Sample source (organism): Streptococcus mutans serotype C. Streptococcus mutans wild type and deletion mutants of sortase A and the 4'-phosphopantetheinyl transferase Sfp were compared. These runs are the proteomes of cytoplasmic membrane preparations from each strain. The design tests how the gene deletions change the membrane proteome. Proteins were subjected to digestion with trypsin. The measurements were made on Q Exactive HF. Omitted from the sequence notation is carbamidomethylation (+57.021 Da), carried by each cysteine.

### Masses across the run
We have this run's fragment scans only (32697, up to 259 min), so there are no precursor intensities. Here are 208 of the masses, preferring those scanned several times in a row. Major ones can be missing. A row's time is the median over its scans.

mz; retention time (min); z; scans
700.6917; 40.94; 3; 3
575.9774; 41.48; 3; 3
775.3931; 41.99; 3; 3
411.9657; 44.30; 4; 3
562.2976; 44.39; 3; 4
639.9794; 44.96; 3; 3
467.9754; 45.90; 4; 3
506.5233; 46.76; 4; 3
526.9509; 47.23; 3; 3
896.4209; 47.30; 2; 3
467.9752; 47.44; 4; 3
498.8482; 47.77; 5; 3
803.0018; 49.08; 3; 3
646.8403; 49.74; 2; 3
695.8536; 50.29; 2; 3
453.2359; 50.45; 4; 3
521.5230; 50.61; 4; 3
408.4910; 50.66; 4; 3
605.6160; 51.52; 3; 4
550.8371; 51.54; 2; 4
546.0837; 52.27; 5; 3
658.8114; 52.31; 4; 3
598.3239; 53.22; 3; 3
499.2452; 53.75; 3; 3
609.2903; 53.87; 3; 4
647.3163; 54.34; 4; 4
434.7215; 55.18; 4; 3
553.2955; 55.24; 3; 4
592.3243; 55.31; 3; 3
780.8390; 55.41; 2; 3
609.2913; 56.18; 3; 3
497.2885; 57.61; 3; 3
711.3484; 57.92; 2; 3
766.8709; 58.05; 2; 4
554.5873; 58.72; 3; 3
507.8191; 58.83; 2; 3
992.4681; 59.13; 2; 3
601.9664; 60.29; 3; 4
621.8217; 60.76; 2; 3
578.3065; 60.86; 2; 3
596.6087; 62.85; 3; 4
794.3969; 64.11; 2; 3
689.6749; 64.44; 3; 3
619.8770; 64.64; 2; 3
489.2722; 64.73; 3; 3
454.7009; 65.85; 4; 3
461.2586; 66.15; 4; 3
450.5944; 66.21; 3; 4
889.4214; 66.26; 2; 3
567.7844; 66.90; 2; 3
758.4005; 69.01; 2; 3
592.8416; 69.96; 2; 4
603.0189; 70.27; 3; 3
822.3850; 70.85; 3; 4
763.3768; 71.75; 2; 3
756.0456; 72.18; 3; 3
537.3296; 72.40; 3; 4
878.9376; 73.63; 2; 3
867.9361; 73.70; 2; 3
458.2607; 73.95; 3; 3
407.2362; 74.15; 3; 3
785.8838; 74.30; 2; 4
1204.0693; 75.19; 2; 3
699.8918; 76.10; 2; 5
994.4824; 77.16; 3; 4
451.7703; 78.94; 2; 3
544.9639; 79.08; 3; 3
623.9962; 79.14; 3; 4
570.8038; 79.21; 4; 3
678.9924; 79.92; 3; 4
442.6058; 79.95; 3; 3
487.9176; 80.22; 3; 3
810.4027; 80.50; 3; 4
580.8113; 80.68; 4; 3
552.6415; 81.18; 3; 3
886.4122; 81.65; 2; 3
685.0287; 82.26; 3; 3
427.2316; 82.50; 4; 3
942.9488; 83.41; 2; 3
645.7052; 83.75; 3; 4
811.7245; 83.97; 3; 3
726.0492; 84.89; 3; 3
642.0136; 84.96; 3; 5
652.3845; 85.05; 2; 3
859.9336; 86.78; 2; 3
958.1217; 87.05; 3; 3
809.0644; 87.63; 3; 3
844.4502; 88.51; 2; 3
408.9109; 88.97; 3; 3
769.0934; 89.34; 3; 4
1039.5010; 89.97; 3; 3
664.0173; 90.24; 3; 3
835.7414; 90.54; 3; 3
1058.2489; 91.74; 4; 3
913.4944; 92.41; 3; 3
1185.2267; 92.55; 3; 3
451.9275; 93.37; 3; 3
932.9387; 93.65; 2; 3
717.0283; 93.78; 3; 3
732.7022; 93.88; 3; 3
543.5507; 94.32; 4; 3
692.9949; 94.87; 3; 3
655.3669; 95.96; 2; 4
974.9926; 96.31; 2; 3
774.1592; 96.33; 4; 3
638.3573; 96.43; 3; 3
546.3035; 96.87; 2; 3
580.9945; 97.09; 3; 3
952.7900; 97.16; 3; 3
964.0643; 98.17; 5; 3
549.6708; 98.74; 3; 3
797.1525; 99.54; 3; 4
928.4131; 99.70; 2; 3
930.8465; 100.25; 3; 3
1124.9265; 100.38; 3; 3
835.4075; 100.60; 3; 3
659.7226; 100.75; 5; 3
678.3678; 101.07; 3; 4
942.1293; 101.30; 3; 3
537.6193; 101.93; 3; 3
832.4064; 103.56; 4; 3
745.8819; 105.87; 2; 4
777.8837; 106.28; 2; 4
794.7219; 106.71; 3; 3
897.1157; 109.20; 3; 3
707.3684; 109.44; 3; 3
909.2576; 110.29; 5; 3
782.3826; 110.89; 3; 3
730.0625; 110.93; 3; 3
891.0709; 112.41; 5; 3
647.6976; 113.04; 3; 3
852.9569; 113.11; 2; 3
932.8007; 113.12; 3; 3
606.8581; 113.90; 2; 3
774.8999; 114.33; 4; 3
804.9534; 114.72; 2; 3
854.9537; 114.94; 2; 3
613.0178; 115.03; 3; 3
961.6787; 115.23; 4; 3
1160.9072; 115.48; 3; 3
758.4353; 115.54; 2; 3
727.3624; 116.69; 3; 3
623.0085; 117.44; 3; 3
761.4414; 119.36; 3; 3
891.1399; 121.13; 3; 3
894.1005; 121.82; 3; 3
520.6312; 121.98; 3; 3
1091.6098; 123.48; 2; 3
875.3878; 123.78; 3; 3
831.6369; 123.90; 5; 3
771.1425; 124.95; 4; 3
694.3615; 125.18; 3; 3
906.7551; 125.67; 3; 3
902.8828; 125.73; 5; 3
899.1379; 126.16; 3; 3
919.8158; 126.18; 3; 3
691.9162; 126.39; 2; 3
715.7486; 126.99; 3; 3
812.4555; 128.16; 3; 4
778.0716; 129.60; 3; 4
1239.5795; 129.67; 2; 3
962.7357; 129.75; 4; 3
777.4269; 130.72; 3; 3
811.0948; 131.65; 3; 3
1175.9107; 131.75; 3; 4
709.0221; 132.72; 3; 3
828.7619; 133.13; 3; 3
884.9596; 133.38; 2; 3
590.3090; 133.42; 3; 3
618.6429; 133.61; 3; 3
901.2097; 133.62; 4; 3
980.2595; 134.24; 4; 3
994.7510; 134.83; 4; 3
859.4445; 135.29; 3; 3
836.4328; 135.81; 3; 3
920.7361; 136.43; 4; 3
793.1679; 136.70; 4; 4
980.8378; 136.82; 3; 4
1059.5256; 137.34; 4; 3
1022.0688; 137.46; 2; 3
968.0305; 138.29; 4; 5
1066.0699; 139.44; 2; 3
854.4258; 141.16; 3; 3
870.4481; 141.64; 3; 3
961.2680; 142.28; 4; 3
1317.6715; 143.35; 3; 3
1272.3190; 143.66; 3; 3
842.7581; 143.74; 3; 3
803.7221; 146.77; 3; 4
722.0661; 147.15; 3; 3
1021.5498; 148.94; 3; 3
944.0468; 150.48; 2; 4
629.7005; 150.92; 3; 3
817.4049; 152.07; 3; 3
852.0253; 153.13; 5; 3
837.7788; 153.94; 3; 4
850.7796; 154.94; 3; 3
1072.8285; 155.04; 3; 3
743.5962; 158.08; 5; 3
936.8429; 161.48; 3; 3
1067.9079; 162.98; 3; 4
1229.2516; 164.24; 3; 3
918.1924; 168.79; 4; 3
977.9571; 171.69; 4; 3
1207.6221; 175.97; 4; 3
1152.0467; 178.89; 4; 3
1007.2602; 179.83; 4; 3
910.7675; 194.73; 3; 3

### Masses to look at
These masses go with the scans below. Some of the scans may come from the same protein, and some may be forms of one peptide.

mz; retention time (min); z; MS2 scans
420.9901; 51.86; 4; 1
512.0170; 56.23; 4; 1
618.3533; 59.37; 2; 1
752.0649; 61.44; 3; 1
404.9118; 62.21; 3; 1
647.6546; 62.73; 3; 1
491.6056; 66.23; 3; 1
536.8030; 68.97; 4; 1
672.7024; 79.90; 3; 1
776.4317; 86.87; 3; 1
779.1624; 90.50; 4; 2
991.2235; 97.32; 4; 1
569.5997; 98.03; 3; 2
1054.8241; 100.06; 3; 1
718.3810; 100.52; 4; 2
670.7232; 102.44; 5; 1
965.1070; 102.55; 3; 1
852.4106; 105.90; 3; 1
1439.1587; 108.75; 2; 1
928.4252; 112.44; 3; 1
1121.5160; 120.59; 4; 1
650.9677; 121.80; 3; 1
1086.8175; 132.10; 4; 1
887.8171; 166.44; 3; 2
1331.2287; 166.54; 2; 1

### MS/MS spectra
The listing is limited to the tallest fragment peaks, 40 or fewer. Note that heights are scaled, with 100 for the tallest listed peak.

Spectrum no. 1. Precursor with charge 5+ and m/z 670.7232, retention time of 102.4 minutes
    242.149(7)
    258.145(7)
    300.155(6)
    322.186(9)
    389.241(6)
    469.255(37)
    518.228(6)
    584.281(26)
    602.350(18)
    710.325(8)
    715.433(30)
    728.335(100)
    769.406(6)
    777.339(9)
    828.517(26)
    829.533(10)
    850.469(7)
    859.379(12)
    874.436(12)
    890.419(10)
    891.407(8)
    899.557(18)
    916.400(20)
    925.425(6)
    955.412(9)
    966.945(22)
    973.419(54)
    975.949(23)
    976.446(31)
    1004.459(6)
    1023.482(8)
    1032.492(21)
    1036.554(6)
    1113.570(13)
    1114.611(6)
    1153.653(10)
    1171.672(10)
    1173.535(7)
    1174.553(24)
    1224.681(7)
Peptide call: AVMDTIKDYHPKGDDYTIISIGGMGSDFFR
Estimated confidence: 90%
From: ATP synthase gamma chain (atpG, P95788)
Fragment annotation:
m/z 258.145: int. SIG
m/z 322.186: y2
m/z 469.255: y3
m/z 518.228: b5
m/z 584.281: y4
m/z 710.325: y6-H2O
m/z 728.335: y6
m/z 859.379: y7
m/z 874.436: b8
m/z 916.400: y8
m/z 925.425: b16 2+
m/z 955.412: y9-H2O
m/z 966.945: b17-H2O 2+
m/z 973.419: y9
m/z 975.949: b17 2+
m/z 976.446: b17 2+ 13C
m/z 1023.482: b18-H2O 2+
m/z 1032.492: b18 2+
m/z 1173.535: y11
m/z 1174.553: b10

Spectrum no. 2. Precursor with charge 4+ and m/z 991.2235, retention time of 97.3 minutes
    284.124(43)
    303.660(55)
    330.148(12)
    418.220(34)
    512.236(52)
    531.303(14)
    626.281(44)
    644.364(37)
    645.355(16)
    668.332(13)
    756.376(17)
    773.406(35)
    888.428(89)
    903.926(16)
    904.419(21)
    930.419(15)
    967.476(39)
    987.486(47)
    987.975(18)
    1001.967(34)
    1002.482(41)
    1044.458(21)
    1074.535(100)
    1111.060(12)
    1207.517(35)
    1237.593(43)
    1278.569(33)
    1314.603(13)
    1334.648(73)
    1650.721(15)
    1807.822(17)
Peptide call: WSREEEINYAKEN[Deamidated]GVPVPADLDNPYSVDQNLWGR
Estimated confidence: 85%
From: Argininosuccinate synthase (argG, Q8CWZ0)
Fragment annotation:
m/z 284.124: int. PAD
m/z 418.220: y3
m/z 512.236: int. PADLD
m/z 531.303: y4
m/z 645.355: y5
m/z 668.332: b17 3+
m/z 756.376: y6-NH3
m/z 773.406: y6
m/z 888.428: y7
m/z 903.926: b15 2+
m/z 930.419: b7
m/z 987.486: y8
m/z 1001.967: b17 2+
m/z 1044.458: b8
m/z 1074.535: y9
m/z 1207.517: b9
m/z 1237.593: y10
m/z 1278.569: b10
m/z 1314.603: b23 2+
m/z 1334.648: y11
m/z 1650.721: b13

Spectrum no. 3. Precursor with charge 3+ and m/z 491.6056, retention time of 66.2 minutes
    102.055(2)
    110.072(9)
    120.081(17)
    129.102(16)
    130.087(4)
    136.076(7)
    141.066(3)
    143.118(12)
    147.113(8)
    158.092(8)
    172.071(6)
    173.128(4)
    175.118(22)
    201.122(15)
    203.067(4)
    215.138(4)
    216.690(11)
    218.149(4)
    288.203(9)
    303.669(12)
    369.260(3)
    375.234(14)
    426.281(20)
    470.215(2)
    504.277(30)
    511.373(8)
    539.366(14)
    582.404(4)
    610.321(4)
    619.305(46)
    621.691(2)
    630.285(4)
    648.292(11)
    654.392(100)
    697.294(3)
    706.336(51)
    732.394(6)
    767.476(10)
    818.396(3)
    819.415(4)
Peptide call: RVLGLDLSDESLR
Estimated confidence: 99%
From: Methyltransferase domain-containing protein (SMU_1612c, Q8DSZ1)
Fragment annotation:
m/z 102.055: imm E
m/z 158.092: y1-NH3
m/z 173.128: int. LS-CO
m/z 175.118: y1
m/z 201.122: int. LS
m/z 203.067: int. SD
m/z 288.203: y2
m/z 369.260: b3
m/z 375.234: y3
m/z 426.281: b4
m/z 504.277: y4
m/z 511.373: a5
m/z 539.366: b5
m/z 619.305: y5
m/z 654.392: b6
m/z 706.336: y6
m/z 767.476: b7
m/z 819.415: y7

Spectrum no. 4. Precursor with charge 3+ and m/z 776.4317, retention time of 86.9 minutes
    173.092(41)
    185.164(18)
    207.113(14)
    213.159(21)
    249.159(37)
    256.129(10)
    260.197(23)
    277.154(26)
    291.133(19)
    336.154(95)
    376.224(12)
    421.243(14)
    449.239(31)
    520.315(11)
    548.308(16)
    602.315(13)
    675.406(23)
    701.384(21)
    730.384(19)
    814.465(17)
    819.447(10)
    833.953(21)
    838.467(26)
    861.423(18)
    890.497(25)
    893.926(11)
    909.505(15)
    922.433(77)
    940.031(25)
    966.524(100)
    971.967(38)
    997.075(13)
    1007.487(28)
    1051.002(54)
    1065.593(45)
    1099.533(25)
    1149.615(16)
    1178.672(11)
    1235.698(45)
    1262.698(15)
Peptide call: TAYIVITSDKGLVGAYNSTILK
Estimated confidence: 99%
From: ATP synthase gamma chain (atpG, P95788)
Fragment annotation:
m/z 173.092: b2
m/z 185.164: int. IV-CO
m/z 213.159: int. IV
m/z 249.159: int. YI-CO
m/z 260.197: y2
m/z 277.154: int. YI
m/z 336.154: b3
m/z 376.224: int. YIV
m/z 421.243: a4
m/z 449.239: b4
m/z 520.315: a5
m/z 548.308: b5
m/z 675.406: y6
m/z 701.384: b14-NH3 2+
m/z 833.953: y16 2+
m/z 838.467: y7
m/z 890.497: y17 2+
m/z 909.505: y8
m/z 940.031: y18 2+
m/z 966.524: y9
m/z 1065.593: y10
m/z 1149.615: b11
m/z 1178.672: y11
m/z 1235.698: y12
m/z 1262.698: b12

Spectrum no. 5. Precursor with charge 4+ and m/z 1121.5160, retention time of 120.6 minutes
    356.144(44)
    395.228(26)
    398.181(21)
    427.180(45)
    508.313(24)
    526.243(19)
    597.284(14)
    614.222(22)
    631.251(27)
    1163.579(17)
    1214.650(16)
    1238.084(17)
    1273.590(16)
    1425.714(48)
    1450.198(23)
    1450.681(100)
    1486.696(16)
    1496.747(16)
Peptide call: ANECGVLEN[Deamidated]PWNQAPEEAFGITNSVEEAPDKAEYVDITFK
Estimated confidence: 20%
Other possibilities: ANECGVLENPWN[Deamidated]QAPEEAFGITNSVEEAPDKAEYVDITFK - 20%; ANECGVLENPWNQAPEEAFGITNSVEEAPDKAEYVDITFK at M+1 - 5%; ANECGVLENPWNQ[Deamidated]APEEAFGITNSVEEAPDKAEYVDITFK - 5%
A deamidated peptide is hard to tell from a heavier isotope of the unmodified one.
From: Argininosuccinate synthase (argG, Q8CWZ0), if the peptide is right
Fragment annotation for the first candidate:
m/z 356.144: int. PEE
m/z 395.228: y3
m/z 398.181: int. PWN
m/z 427.180: int. APEE
m/z 508.313: y4
m/z 526.243: int. PWNQ
m/z 614.222: b6-NH3
m/z 631.251: b6
m/z 1163.579: y21 2+
m/z 1425.714: y12
m/z 1450.198: y26 2+
m/z 1496.747: y13

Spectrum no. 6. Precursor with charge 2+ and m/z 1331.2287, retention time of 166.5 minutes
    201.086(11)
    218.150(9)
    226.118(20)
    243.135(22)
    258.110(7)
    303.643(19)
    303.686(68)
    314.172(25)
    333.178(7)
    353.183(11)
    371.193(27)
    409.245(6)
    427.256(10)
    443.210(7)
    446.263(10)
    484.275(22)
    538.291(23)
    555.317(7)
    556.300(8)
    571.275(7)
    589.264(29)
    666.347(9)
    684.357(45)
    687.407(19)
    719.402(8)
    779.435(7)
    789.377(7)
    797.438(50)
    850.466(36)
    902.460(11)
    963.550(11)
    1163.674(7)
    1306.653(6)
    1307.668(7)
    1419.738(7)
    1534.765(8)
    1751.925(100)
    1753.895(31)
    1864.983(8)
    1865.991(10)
Peptide call: EAILEQLLPQYAESLIYGAIIDAK
Estimated confidence: 99%
From: ATP synthase gamma chain (atpG, P95788)
Fragment annotation:
m/z 201.086: b2
m/z 218.150: y2
m/z 226.118: int. PQ
m/z 243.135: int. LE
m/z 258.110: int. EQ
m/z 314.172: b3
m/z 333.178: y3
m/z 353.183: int. LEQ-H2O
m/z 371.193: int. LEQ
m/z 409.245: b4-H2O
m/z 427.256: b4
m/z 446.263: y4
m/z 484.275: int. ILEQ
m/z 538.291: b5-H2O
m/z 556.300: b5
m/z 589.264: int. PQYAE
m/z 666.347: b6-H2O
m/z 684.357: b6
m/z 687.407: y7
m/z 779.435: b7-H2O
m/z 797.438: b7
m/z 850.466: y8
m/z 963.550: y9
m/z 1163.674: y11
m/z 1751.925: y16
m/z 1864.983: y17
m/z 1865.991: y17 13C

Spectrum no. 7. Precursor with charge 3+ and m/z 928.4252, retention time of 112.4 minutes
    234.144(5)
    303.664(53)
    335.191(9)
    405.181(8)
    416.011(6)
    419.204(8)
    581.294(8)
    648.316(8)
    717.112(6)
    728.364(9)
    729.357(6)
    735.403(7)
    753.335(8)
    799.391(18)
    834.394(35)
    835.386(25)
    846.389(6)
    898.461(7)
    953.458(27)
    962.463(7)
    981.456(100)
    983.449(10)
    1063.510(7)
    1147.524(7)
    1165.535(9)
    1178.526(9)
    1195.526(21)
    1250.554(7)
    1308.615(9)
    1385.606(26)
Peptide call: AINECVFTSDDFDLVNCNLASNHK
Estimated confidence: 55%
From: Polyketide synthase (A0A4Y5R136), if the peptide is right
Fragment annotation:
m/z 335.191: y6 2+
m/z 834.394: b7
m/z 1178.526: y20 2+

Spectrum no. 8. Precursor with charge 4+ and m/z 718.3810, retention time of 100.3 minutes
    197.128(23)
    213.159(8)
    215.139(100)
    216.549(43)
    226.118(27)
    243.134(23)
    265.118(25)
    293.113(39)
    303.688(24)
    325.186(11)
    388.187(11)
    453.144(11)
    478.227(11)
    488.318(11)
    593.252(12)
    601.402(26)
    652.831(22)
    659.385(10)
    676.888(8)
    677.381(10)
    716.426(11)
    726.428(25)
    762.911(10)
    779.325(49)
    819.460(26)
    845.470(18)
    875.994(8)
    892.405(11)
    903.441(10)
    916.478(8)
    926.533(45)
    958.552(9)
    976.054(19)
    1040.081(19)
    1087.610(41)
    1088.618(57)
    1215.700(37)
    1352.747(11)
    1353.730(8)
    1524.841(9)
Peptide call: EIYECPGAVTLLTAHKEIEDITLVR
Estimated confidence: 99%
From: Argininosuccinate synthase (argG, Q8CWZ0)
Fragment annotation:
m/z 213.159: int. LV
m/z 215.139: a2
m/z 226.118: int. PGA
m/z 243.134: b2
m/z 265.118: int. YE-CO
m/z 293.113: int. YE
m/z 325.186: int. PGAV
m/z 388.187: b3-H2O
m/z 453.144: int. YEC
m/z 488.318: y4
m/z 601.402: y5
m/z 676.888: y11 2+
m/z 716.426: y6
m/z 762.911: y13 2+
m/z 819.460: y14 2+
m/z 845.470: y7
m/z 875.994: y15 2+
m/z 926.533: y16 2+
m/z 958.552: y8
m/z 976.054: y17 2+
m/z 1040.081: y19 2+
m/z 1087.610: y9
m/z 1088.618: y20 2+
m/z 1215.700: y10
m/z 1352.747: y11
m/z 1524.841: y13

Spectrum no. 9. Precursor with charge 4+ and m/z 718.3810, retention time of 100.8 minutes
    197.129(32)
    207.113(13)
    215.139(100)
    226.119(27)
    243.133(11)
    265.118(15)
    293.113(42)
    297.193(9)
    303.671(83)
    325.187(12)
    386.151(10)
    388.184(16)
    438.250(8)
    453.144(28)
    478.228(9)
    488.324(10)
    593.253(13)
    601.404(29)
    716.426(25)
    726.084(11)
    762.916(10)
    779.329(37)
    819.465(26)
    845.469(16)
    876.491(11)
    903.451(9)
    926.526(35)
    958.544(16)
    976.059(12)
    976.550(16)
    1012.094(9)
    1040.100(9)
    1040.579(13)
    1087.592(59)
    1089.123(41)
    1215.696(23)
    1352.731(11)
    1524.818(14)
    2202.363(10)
Same precursor as scan 8. Shared peaks include that scan's y10, y11, y13, y13 2+, y14 2+, y16 2+, y17 2+ and y19 2+.
Peptide call: EIYECPGAVTLLTAHKEIEDITLVR
Estimated confidence: 99%
From: Argininosuccinate synthase (argG, Q8CWZ0)
Fragment annotation:
m/z 215.139: a2
m/z 226.119: int. PGA
m/z 243.133: b2
m/z 265.118: int. YE-CO
m/z 293.113: int. YE
m/z 325.187: int. PGAV
m/z 388.184: b3-H2O
m/z 453.144: int. YEC
m/z 488.324: y4
m/z 601.404: y5
m/z 716.426: y6
m/z 726.084: y20 3+
m/z 762.916: y13 2+
m/z 819.465: y14 2+
m/z 845.469: y7
m/z 926.526: y16 2+
m/z 958.544: y8
m/z 976.059: y17 2+
m/z 1040.100: y19 2+
m/z 1087.592: y9
m/z 1215.696: y10
m/z 1352.731: y11
m/z 1524.818: y13

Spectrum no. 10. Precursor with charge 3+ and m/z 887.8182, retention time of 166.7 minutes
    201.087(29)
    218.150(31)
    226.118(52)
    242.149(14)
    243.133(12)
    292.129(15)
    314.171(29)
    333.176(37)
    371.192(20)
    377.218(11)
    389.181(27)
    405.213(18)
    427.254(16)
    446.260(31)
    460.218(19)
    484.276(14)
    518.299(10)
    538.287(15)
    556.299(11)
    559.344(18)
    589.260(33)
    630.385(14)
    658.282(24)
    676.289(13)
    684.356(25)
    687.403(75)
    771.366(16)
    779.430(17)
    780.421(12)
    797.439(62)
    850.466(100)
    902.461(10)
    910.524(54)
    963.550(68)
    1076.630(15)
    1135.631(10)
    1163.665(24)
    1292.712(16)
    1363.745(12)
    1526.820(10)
Same neutral mass as scan 6, at another charge and at about the same time. Recurring here: that scan's b7, y2, y3, y4, y7, y8, y9 and y11.
Peptide call: EAILEQLLPQYAESLIYGAIIDAK
Estimated confidence: 99%
From: ATP synthase gamma chain (atpG, P95788)
Fragment annotation:
m/z 201.087: b2
m/z 218.150: y2
m/z 226.118: int. PQ
m/z 242.149: int. QL
m/z 243.133: int. LE
m/z 292.129: int. QY
m/z 314.171: b3
m/z 333.176: y3
m/z 371.192: int. LEQ
m/z 389.181: int. PQY
m/z 405.213: int. IYGA
m/z 427.254: b4
m/z 446.260: y4
m/z 460.218: int. PQYA
m/z 484.276: int. ILEQ
m/z 538.287: b5-H2O
m/z 556.299: b5
m/z 559.344: y5
m/z 589.260: int. PQYAE
m/z 630.385: y6
m/z 676.289: int. PQYAES
m/z 684.356: b6
m/z 687.403: y7
m/z 779.430: b7-H2O
m/z 797.439: b7
m/z 850.466: y8
m/z 910.524: b8
m/z 963.550: y9
m/z 1076.630: y10
m/z 1135.631: b10
m/z 1163.665: y11
m/z 1292.712: y12
m/z 1363.745: y13
m/z 1526.820: y14

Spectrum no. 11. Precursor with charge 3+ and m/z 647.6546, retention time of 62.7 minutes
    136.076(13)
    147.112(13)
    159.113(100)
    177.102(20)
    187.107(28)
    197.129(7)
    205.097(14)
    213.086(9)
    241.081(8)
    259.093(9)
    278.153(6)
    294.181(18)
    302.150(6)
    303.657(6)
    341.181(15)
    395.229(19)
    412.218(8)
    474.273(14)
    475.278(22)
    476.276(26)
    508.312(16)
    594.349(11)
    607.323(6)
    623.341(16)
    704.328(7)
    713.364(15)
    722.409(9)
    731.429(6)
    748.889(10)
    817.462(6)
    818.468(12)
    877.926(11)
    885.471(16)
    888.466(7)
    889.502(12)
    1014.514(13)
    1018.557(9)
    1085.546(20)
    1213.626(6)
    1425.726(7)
Peptide call: SVEEAPDKAEYVDITFK
Estimated confidence: 99%
From: Argininosuccinate synthase (argG, Q8CWZ0)
Fragment annotation:
m/z 136.076: imm Y
m/z 147.112: y1
m/z 159.113: a2
m/z 187.107: b2
m/z 213.086: int. PD
m/z 241.081: int. EE-H2O
m/z 259.093: int. EE
m/z 294.181: y2
m/z 303.657: y5-NH3 2+
m/z 341.181: int. PDK
m/z 395.229: y3
m/z 412.218: int. APDK
m/z 508.312: y4
m/z 607.323: y10 2+
m/z 623.341: y5
m/z 704.328: int. PDKAEY
m/z 713.364: y12 2+
m/z 722.409: y6
m/z 748.889: y13 2+
m/z 877.926: y15 2+
m/z 885.471: y7
m/z 1014.514: y8
m/z 1085.546: y9
m/z 1425.726: y12

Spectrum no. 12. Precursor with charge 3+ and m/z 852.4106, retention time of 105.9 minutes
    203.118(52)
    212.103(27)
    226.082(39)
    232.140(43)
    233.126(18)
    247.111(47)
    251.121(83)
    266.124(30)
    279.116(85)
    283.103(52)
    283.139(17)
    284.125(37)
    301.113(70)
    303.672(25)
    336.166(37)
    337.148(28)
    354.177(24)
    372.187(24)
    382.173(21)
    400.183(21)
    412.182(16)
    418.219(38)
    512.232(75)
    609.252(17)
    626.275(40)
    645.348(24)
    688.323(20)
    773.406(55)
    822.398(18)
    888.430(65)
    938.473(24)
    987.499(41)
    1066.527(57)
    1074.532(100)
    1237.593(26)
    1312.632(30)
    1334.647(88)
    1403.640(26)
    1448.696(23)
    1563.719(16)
Compared with scan 2, this peptide measures about 1406.65 Da lighter. Shared peaks include that scan's y3, y5, y6, y7, y8, y9, y10 and y11.
Peptide call: ENGVPVPADLDNPYSVDQNLWGR
Estimated confidence: 99%
From: Argininosuccinate synthase (argG, Q8CWZ0)
Fragment annotation:
m/z 212.103: int. NP
m/z 226.082: b2-H2O
m/z 232.140: y2
m/z 283.103: b3-H2O
m/z 284.125: int. PAD
m/z 301.113: b3
m/z 372.187: a4
m/z 382.173: b4-H2O
m/z 400.183: b4
m/z 418.219: y3
m/z 512.232: int. PADLD
m/z 626.275: int. PADLDN
m/z 645.348: y5
m/z 773.406: y6
m/z 888.430: y7
m/z 987.499: y8
m/z 1074.532: y9
m/z 1237.593: y10
m/z 1334.647: y11
m/z 1448.696: y12
m/z 1563.719: y13

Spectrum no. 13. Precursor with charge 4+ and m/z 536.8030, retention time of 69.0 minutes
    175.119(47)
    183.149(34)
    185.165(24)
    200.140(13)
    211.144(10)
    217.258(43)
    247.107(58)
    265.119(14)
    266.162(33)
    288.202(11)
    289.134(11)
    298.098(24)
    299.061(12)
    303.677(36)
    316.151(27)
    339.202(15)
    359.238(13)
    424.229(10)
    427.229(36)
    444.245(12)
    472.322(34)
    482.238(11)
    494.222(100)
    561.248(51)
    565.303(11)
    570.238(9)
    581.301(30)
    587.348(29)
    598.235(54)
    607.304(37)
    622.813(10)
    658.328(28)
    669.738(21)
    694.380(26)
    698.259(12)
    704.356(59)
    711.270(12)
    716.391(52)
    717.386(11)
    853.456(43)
Peptide call: KHSEVLPLQFLISAHKPEA
Estimated confidence: 90%
From: Methyltransferase domain-containing protein (SMU_1612c, Q8DSZ1)
Fragment annotation:
m/z 266.162: b2
m/z 316.151: y3
m/z 444.245: y4
m/z 482.238: b4
m/z 581.301: b5
m/z 694.380: b6
m/z 717.386: y13-NH3 2+

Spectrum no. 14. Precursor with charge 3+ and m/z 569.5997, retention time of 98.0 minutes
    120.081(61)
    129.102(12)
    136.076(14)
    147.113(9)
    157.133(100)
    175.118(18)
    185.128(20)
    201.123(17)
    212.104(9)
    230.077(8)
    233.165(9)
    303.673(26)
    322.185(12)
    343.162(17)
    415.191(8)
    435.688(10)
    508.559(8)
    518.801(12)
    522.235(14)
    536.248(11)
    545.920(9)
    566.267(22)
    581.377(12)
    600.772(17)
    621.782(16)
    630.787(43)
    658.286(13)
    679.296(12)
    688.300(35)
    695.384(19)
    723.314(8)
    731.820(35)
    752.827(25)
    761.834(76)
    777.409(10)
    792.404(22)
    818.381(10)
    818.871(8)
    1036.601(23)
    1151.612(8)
Peptide call: IDTTECYNFFLQR
Estimated confidence: 35%
Other possibilities: FSDDETTEFATTLTK at M+1 - 10%
More than one peptide fits the precursor and some of the fragments.
From: Polyketide synthase (A0A4Y5R136), if the peptide is right
Fragment annotation for the first candidate:
m/z 120.081: imm F
m/z 136.076: imm Y
m/z 175.118: y1
m/z 201.123: a2

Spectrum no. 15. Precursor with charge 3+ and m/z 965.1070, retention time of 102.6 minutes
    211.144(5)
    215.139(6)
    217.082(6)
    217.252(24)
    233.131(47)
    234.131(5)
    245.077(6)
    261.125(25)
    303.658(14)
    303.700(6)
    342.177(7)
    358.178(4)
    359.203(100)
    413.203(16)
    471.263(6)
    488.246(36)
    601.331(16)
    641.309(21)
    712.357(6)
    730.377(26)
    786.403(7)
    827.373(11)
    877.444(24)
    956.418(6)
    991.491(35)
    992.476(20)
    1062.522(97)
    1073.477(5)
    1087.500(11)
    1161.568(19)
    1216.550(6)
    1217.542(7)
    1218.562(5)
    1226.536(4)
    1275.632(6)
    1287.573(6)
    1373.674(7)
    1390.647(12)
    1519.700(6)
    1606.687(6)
Peptide call: M[Oxidation]LPISDLDADEASEDNVANFELEPSR
Estimated confidence: 99%
From: ATP synthase gamma chain (atpG, P95788)
Fragment annotation:
m/z 211.144: int. LP
m/z 217.082: int. SE
m/z 233.131: a2
m/z 245.077: int. DE
m/z 261.125: b2
m/z 342.177: y3-NH3
m/z 358.178: b3
m/z 359.203: y3
m/z 413.203: int. PISD
m/z 471.263: b4
m/z 488.246: y4
m/z 601.331: y5
m/z 641.309: int. PISDLD
m/z 712.357: y6-H2O
m/z 730.377: y6
m/z 786.403: b7
m/z 877.444: y7
m/z 991.491: y8
m/z 1062.522: y9
m/z 1087.500: b10
m/z 1216.550: b11
m/z 1275.632: y11
m/z 1287.573: b12
m/z 1390.647: y12
m/z 1519.700: y13

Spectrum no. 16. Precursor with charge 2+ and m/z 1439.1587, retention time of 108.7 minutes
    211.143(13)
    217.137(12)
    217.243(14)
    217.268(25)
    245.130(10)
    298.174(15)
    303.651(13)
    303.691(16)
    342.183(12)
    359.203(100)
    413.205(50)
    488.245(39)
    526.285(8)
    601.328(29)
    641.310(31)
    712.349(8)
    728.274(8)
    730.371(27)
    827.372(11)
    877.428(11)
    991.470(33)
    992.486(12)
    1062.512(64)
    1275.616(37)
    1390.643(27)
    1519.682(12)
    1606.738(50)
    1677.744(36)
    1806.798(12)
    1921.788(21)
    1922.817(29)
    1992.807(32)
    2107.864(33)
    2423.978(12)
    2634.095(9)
Against scan 15, the neutral mass is about 16.00 Da lighter. Shared peaks include that scan's y5, y6, y7, y8, y9, y11, y12 and y13. Moved by the same mass: scan 15's b2 to 245.130, b3 to 342.183.
Peptide call: MLPISDLDADEASEDNVANFELEPSR
Estimated confidence: 99%
From: ATP synthase gamma chain (atpG, P95788)
Fragment annotation:
m/z 211.143: int. LP
m/z 217.137: a2
m/z 245.130: b2
m/z 298.174: int. PIS
m/z 342.183: b3
m/z 359.203: y3
m/z 488.245: y4
m/z 526.285: int. PISDL
m/z 601.328: y5
m/z 641.310: int. PISDLD
m/z 712.349: y6-H2O
m/z 730.371: y6
m/z 877.428: y7
m/z 991.470: y8
m/z 1062.512: y9
m/z 1275.616: y11
m/z 1390.643: y12
m/z 1519.682: y13
m/z 1606.738: y14
m/z 1677.744: y15
m/z 1806.798: y16
m/z 1921.788: y17
m/z 2107.864: y19

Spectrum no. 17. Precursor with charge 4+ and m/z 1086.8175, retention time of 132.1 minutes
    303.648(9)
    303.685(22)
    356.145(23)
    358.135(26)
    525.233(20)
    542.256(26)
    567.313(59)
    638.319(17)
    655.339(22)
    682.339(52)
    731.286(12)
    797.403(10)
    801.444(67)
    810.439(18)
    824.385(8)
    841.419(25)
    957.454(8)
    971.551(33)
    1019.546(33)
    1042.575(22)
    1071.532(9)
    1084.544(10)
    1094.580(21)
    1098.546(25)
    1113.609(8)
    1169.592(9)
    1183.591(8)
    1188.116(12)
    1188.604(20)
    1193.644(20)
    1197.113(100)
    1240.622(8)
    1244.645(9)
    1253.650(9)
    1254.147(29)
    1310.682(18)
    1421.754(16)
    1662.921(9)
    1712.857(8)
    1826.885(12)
Peptide call: unassigned

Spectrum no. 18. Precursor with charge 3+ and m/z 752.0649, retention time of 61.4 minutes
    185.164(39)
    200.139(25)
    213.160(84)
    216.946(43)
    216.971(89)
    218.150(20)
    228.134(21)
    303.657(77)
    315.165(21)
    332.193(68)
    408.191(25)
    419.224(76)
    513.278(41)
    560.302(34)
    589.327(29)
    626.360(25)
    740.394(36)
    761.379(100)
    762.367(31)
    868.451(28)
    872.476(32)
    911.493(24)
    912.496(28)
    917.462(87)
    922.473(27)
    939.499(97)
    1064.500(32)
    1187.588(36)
Peptide call: RQVELNQAKDEAAQIIDNAK
Estimated confidence: 99%
From: ATP synthase subunit b (atpF, P95785)
Fragment annotation:
m/z 200.139: y2-H2O
m/z 218.150: y2
m/z 315.165: y3-NH3
m/z 332.193: y3
m/z 513.278: b4
m/z 560.302: y5
m/z 626.360: b5
m/z 872.476: y8
m/z 922.473: b8-NH3
m/z 939.499: b8
m/z 1187.588: y11

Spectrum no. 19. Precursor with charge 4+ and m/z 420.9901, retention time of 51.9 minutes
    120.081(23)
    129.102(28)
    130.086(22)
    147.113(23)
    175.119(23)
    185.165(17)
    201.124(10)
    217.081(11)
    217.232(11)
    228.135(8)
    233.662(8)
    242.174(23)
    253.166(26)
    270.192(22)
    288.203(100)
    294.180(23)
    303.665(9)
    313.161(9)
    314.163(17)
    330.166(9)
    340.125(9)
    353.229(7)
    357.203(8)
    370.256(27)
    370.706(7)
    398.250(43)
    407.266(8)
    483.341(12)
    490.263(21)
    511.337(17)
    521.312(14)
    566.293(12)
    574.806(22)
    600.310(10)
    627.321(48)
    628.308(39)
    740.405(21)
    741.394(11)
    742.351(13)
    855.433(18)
Peptide call: IRQITTDLLHSDLR
Estimated confidence: 99%
From: ATP synthase gamma chain (atpG, P95788)
Fragment annotation:
m/z 175.119: y1
m/z 217.081: int. TD
m/z 253.166: b2-NH3
m/z 270.192: b2
m/z 288.203: y2
m/z 314.163: y5 2+
m/z 330.166: int. TDL
m/z 340.125: int. HSD
m/z 370.256: a3
m/z 370.706: y6 2+
m/z 398.250: b3
m/z 483.341: a4
m/z 490.263: y4
m/z 511.337: b4
m/z 627.321: y5
m/z 740.405: y6

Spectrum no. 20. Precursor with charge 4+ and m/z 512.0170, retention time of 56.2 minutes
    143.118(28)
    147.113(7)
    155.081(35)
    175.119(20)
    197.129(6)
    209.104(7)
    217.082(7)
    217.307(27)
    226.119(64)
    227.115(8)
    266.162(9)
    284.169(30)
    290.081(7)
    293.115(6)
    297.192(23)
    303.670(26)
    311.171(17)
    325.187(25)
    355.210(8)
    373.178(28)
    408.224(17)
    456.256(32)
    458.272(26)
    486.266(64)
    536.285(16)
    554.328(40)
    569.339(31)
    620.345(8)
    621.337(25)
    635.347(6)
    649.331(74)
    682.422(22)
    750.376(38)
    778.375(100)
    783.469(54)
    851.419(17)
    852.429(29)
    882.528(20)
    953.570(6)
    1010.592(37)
Peptide call: SREIYECPGAVTLLTAHK
Estimated confidence: 99%
From: Argininosuccinate synthase (argG, Q8CWZ0)
Fragment annotation:
m/z 147.113: y1
m/z 155.081: int. PG
m/z 209.104: int. AH
m/z 226.119: int. PGA
m/z 227.115: b2-NH3
m/z 266.162: y2-H2O
m/z 284.169: y2
m/z 290.081: int. EC
m/z 293.115: int. YE
m/z 325.187: int. PGAV
m/z 355.210: y3
m/z 373.178: b3
m/z 456.256: y4
m/z 458.272: a4
m/z 486.266: b4
m/z 554.328: y11 2+
m/z 569.339: y5
m/z 621.337: a5
m/z 649.331: b5
m/z 682.422: y6
m/z 750.376: a6
m/z 778.375: b6
m/z 783.469: y7
m/z 882.528: y8
m/z 953.570: y9
m/z 1010.592: y10

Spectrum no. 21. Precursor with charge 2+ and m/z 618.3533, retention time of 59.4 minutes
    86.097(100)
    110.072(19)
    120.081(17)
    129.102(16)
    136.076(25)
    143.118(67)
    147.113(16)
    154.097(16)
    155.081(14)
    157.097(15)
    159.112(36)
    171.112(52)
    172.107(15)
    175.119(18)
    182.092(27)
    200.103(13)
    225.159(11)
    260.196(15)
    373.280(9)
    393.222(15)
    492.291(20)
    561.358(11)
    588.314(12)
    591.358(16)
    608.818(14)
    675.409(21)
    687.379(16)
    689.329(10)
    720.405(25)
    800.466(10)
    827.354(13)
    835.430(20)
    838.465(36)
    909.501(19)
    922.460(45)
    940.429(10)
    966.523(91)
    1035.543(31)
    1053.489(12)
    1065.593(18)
Compared with scan 4, this peptide measures about 1091.58 Da lighter. Recurring here: that scan's y2, y6, y7, y8, y9 and y10. Moved by the same mass: scan 4's b12 to 171.112 (b2 here).
Peptide call: GLVGAYNSTILK
Estimated confidence: 99%
From: ATP synthase gamma chain (atpG, P95788)
Fragment annotation:
m/z 86.097: imm L/I
m/z 129.102: y1-H2O
m/z 136.076: imm Y
m/z 143.118: a2
m/z 147.113: y1
m/z 157.097: int. VG
m/z 171.112: b2
m/z 260.196: y2
m/z 373.280: y3
m/z 561.358: y5
m/z 675.409: y6
m/z 838.465: y7
m/z 909.501: y8
m/z 966.523: y9
m/z 1065.593: y10
Probably mixed in: QALSDEVVFAR (2+, m/z 617.83): y1 175.119, b2 200.103, y3 393.222, y4 492.291, y5 591.358, y6 720.405, y7 835.430, y8 922.460, y9 1035.543

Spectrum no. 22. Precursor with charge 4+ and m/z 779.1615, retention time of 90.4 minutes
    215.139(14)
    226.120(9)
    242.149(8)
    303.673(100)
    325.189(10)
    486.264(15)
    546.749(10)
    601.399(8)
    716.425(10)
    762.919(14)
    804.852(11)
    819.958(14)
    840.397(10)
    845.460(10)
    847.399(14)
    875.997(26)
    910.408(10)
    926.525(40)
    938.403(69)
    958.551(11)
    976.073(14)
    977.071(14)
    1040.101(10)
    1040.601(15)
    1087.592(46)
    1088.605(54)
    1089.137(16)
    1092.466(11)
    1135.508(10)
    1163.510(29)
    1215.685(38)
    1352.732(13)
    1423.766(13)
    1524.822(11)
Relative to scan 8, this peptide measures about 243.12 Da heavier. The peaks in common include that scan's y11, y13, y13 2+, y15 2+, y16 2+, y17 2+, y19 2+ and y20 2+. Shifted by that mass: scan 8's b2 to 486.264 (b4 here).
Peptide call: SREIYECPGAVTLLTAHKEIEDITLVR
Estimated confidence: 99%
From: Argininosuccinate synthase (argG, Q8CWZ0)
Fragment annotation:
m/z 215.139: int. TL
m/z 486.264: b4
m/z 546.749: b9 2+
m/z 601.399: y5
m/z 716.425: y6
m/z 762.919: y13 2+
m/z 845.460: y7
m/z 875.997: y15 2+
m/z 910.408: a7
m/z 926.525: y16 2+
m/z 938.403: b7
m/z 958.551: y8
m/z 976.073: y17 2+
m/z 1040.101: y19 2+
m/z 1040.601: y19 2+ 13C
m/z 1087.592: y9
m/z 1088.605: y20 2+
m/z 1092.466: b9
m/z 1135.508: a10
m/z 1163.510: b10
m/z 1215.685: y10
m/z 1352.732: y11
m/z 1423.766: y12
m/z 1524.822: y13

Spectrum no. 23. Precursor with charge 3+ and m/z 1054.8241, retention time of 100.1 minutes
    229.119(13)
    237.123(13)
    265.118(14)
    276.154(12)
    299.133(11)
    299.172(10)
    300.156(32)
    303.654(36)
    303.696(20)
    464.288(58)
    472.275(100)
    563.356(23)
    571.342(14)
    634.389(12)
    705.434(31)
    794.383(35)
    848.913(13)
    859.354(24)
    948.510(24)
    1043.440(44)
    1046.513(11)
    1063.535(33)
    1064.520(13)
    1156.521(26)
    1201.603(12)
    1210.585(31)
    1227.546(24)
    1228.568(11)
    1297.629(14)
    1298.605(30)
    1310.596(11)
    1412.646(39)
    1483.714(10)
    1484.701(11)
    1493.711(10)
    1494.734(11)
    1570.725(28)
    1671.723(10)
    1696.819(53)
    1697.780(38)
Peptide call: SPHSLYDENLATYTSADSFDQDAAVGFIK
Estimated confidence: 90%
From: Argininosuccinate synthase (argG, Q8CWZ0)
Fragment annotation:
m/z 237.123: int. TY-CO
m/z 265.118: int. TY
m/z 299.172: int. NLA
m/z 464.288: y4
m/z 563.356: y5
m/z 634.389: y6
m/z 705.434: y7
m/z 948.510: y9
m/z 1043.440: b9
m/z 1046.513: y10-NH3
m/z 1063.535: y10
m/z 1156.521: b10
m/z 1227.546: b11
m/z 1297.629: y12
m/z 1310.596: b12-H2O
m/z 1412.646: y13
m/z 1483.714: y14
m/z 1570.725: y15

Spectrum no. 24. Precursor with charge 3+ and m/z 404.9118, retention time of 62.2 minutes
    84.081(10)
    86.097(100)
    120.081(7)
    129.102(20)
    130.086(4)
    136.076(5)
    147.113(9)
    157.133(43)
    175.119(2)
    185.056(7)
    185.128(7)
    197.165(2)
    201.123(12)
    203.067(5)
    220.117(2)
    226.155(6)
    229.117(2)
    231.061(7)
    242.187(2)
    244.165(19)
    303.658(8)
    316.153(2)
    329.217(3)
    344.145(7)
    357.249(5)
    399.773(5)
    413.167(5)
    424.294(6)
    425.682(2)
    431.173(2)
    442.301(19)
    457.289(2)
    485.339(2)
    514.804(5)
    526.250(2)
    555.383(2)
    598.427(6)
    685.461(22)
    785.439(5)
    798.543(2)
Peptide call: not identified

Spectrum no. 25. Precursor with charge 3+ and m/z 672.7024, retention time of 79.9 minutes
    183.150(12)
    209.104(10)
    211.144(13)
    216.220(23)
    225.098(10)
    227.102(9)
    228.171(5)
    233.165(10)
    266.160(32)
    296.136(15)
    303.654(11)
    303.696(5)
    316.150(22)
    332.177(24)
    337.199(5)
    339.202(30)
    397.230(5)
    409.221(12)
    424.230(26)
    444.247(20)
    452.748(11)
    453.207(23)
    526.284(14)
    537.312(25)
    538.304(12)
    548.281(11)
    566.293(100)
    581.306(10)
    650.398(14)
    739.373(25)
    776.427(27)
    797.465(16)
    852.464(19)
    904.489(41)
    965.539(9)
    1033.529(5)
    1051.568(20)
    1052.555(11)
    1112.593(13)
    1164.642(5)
Relative to scan 13, the neutral mass is about 128.10 Da lighter. The peaks in common include scan 13's y3 and y4. Shifted by that mass: that scan's b5 to 453.207 (b4 here), b6 to 566.293 (b5 here).
Peptide call: HSEVLPLQFLISAHKPEA
Estimated confidence: 99%
From: Methyltransferase domain-containing protein (SMU_1612c, Q8DSZ1)
Fragment annotation:
m/z 183.150: int. LP-CO
m/z 209.104: int. AH
m/z 211.144: int. LP
m/z 225.098: b2
m/z 227.102: int. PE
m/z 266.160: int. HK
m/z 296.136: int. SAH
m/z 316.150: y3
m/z 332.177: b6 2+
m/z 337.199: int. AHK
m/z 339.202: int. PLQ
m/z 409.221: int. ISAH
m/z 424.230: int. SAHK
m/z 444.247: y4
m/z 452.748: b8 2+
m/z 453.207: b4
m/z 526.284: b9 2+
m/z 548.281: b5-H2O
m/z 566.293: b5
m/z 581.306: y5
m/z 739.373: y7
m/z 776.427: b7
m/z 852.464: y8
m/z 904.489: b8
m/z 965.539: y9
m/z 1051.568: b9
m/z 1164.642: b10

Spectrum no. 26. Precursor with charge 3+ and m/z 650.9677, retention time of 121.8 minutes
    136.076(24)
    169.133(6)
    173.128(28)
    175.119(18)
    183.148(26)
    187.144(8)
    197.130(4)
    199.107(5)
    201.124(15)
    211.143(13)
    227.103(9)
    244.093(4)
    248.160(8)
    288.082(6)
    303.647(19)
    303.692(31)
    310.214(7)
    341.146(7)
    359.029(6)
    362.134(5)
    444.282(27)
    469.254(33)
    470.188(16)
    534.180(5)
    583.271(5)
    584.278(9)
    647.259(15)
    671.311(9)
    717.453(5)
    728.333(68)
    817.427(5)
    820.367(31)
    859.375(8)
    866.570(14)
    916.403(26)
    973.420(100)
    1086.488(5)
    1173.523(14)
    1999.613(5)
Relative to scan 1, the neutral mass is about 1398.70 Da lighter. The peaks in common include that scan's y3, y4, y6, y7, y8, y9 and y11.
Peptide call: GDDYTIISIGGMGSDFFR
Estimated confidence: 99%
From: ATP synthase gamma chain (atpG, P95788)
Fragment annotation:
m/z 136.076: imm Y
m/z 173.128: int. IS-CO
m/z 175.119: y1
m/z 201.124: int. IS
m/z 288.082: b3
m/z 469.254: y3
m/z 534.180: b5-H2O
m/z 584.278: y4
m/z 647.259: b6-H2O
m/z 671.311: y5
m/z 728.333: y6
m/z 859.375: y7
m/z 916.403: y8
m/z 973.420: y9
m/z 1086.488: y10
m/z 1173.523: y11

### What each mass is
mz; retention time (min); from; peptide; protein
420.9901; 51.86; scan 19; IRQITTDLLHSDLR; atpG
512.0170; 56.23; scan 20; SREIYECPGAVTLLTAHK; argG
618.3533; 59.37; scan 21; GLVGAYNSTILK; atpG
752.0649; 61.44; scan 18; RQVELNQAKDEAAQIIDNAK; atpF
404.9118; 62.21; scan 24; unassigned; -
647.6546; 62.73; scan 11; SVEEAPDKAEYVDITFK; argG
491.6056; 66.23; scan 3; RVLGLDLSDESLR; Methyltransferase domain-containing protein (Q8DSZ1)
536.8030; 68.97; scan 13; KHSEVLPLQFLISAHKPEA; Methyltransferase domain-containing protein (Q8DSZ1)
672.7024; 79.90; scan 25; HSEVLPLQFLISAHKPEA; Methyltransferase domain-containing protein (Q8DSZ1)
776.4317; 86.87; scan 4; TAYIVITSDKGLVGAYNSTILK; atpG
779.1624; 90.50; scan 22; SREIYECPGAVTLLTAHKEIEDITLVR; argG
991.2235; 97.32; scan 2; WSREEEINYAKEN[Deamidated]GVPVPADLDNPYSVDQNLWGR; argG
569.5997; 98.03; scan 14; IDTTECYNFFLQR (only a guess); Polyketide synthase (A0A4Y5R136), if the peptide is right
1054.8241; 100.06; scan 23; SPHSLYDENLATYTSADSFDQDAAVGFIK; argG
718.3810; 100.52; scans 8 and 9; EIYECPGAVTLLTAHKEIEDITLVR; argG
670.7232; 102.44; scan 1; AVMDTIKDYHPKGDDYTIISIGGMGSDFFR; atpG
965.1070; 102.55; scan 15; M[Oxidation]LPISDLDADEASEDNVANFELEPSR; atpG
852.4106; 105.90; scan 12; ENGVPVPADLDNPYSVDQNLWGR; argG
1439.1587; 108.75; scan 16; MLPISDLDADEASEDNVANFELEPSR; atpG
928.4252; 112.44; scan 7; AINECVFTSDDFDLVNCNLASNHK (uncertain); Polyketide synthase (A0A4Y5R136), if the peptide is right
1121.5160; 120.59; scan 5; ANECGVLEN[Deamidated]PWNQAPEEAFGITNSVEEAPDKAEYVDITFK (only a guess); argG, if the peptide is right
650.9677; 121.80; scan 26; GDDYTIISIGGMGSDFFR; atpG
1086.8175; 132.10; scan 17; unassigned; -
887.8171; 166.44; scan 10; EAILEQLLPQYAESLIYGAIIDAK; atpG
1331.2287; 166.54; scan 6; EAILEQLLPQYAESLIYGAIIDAK; atpG

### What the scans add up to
- Scans 1, 4, 6, 10, 15, 16, 19, 21 and 26: 7 peptides of ATP synthase gamma chain (atpG, P95788). These scans cover residues 50-63, 79-130 and 191-240 of its 292 residues.
- Scans 2, 8, 9, 11, 12, 20, 22 and 23: 7 peptides of Argininosuccinate synthase (argG, Q8CWZ0). These scans cover residues 148-181, 205-221, 266-292 and 353-381 of its 396 residues. Scan 5 may belong here too.
- Scans 3, 13 and 25: 3 peptides of Methyltransferase domain-containing protein (SMU_1612c, Q8DSZ1). These scans cover residues 77-89 and 260-278 of its 278 residues.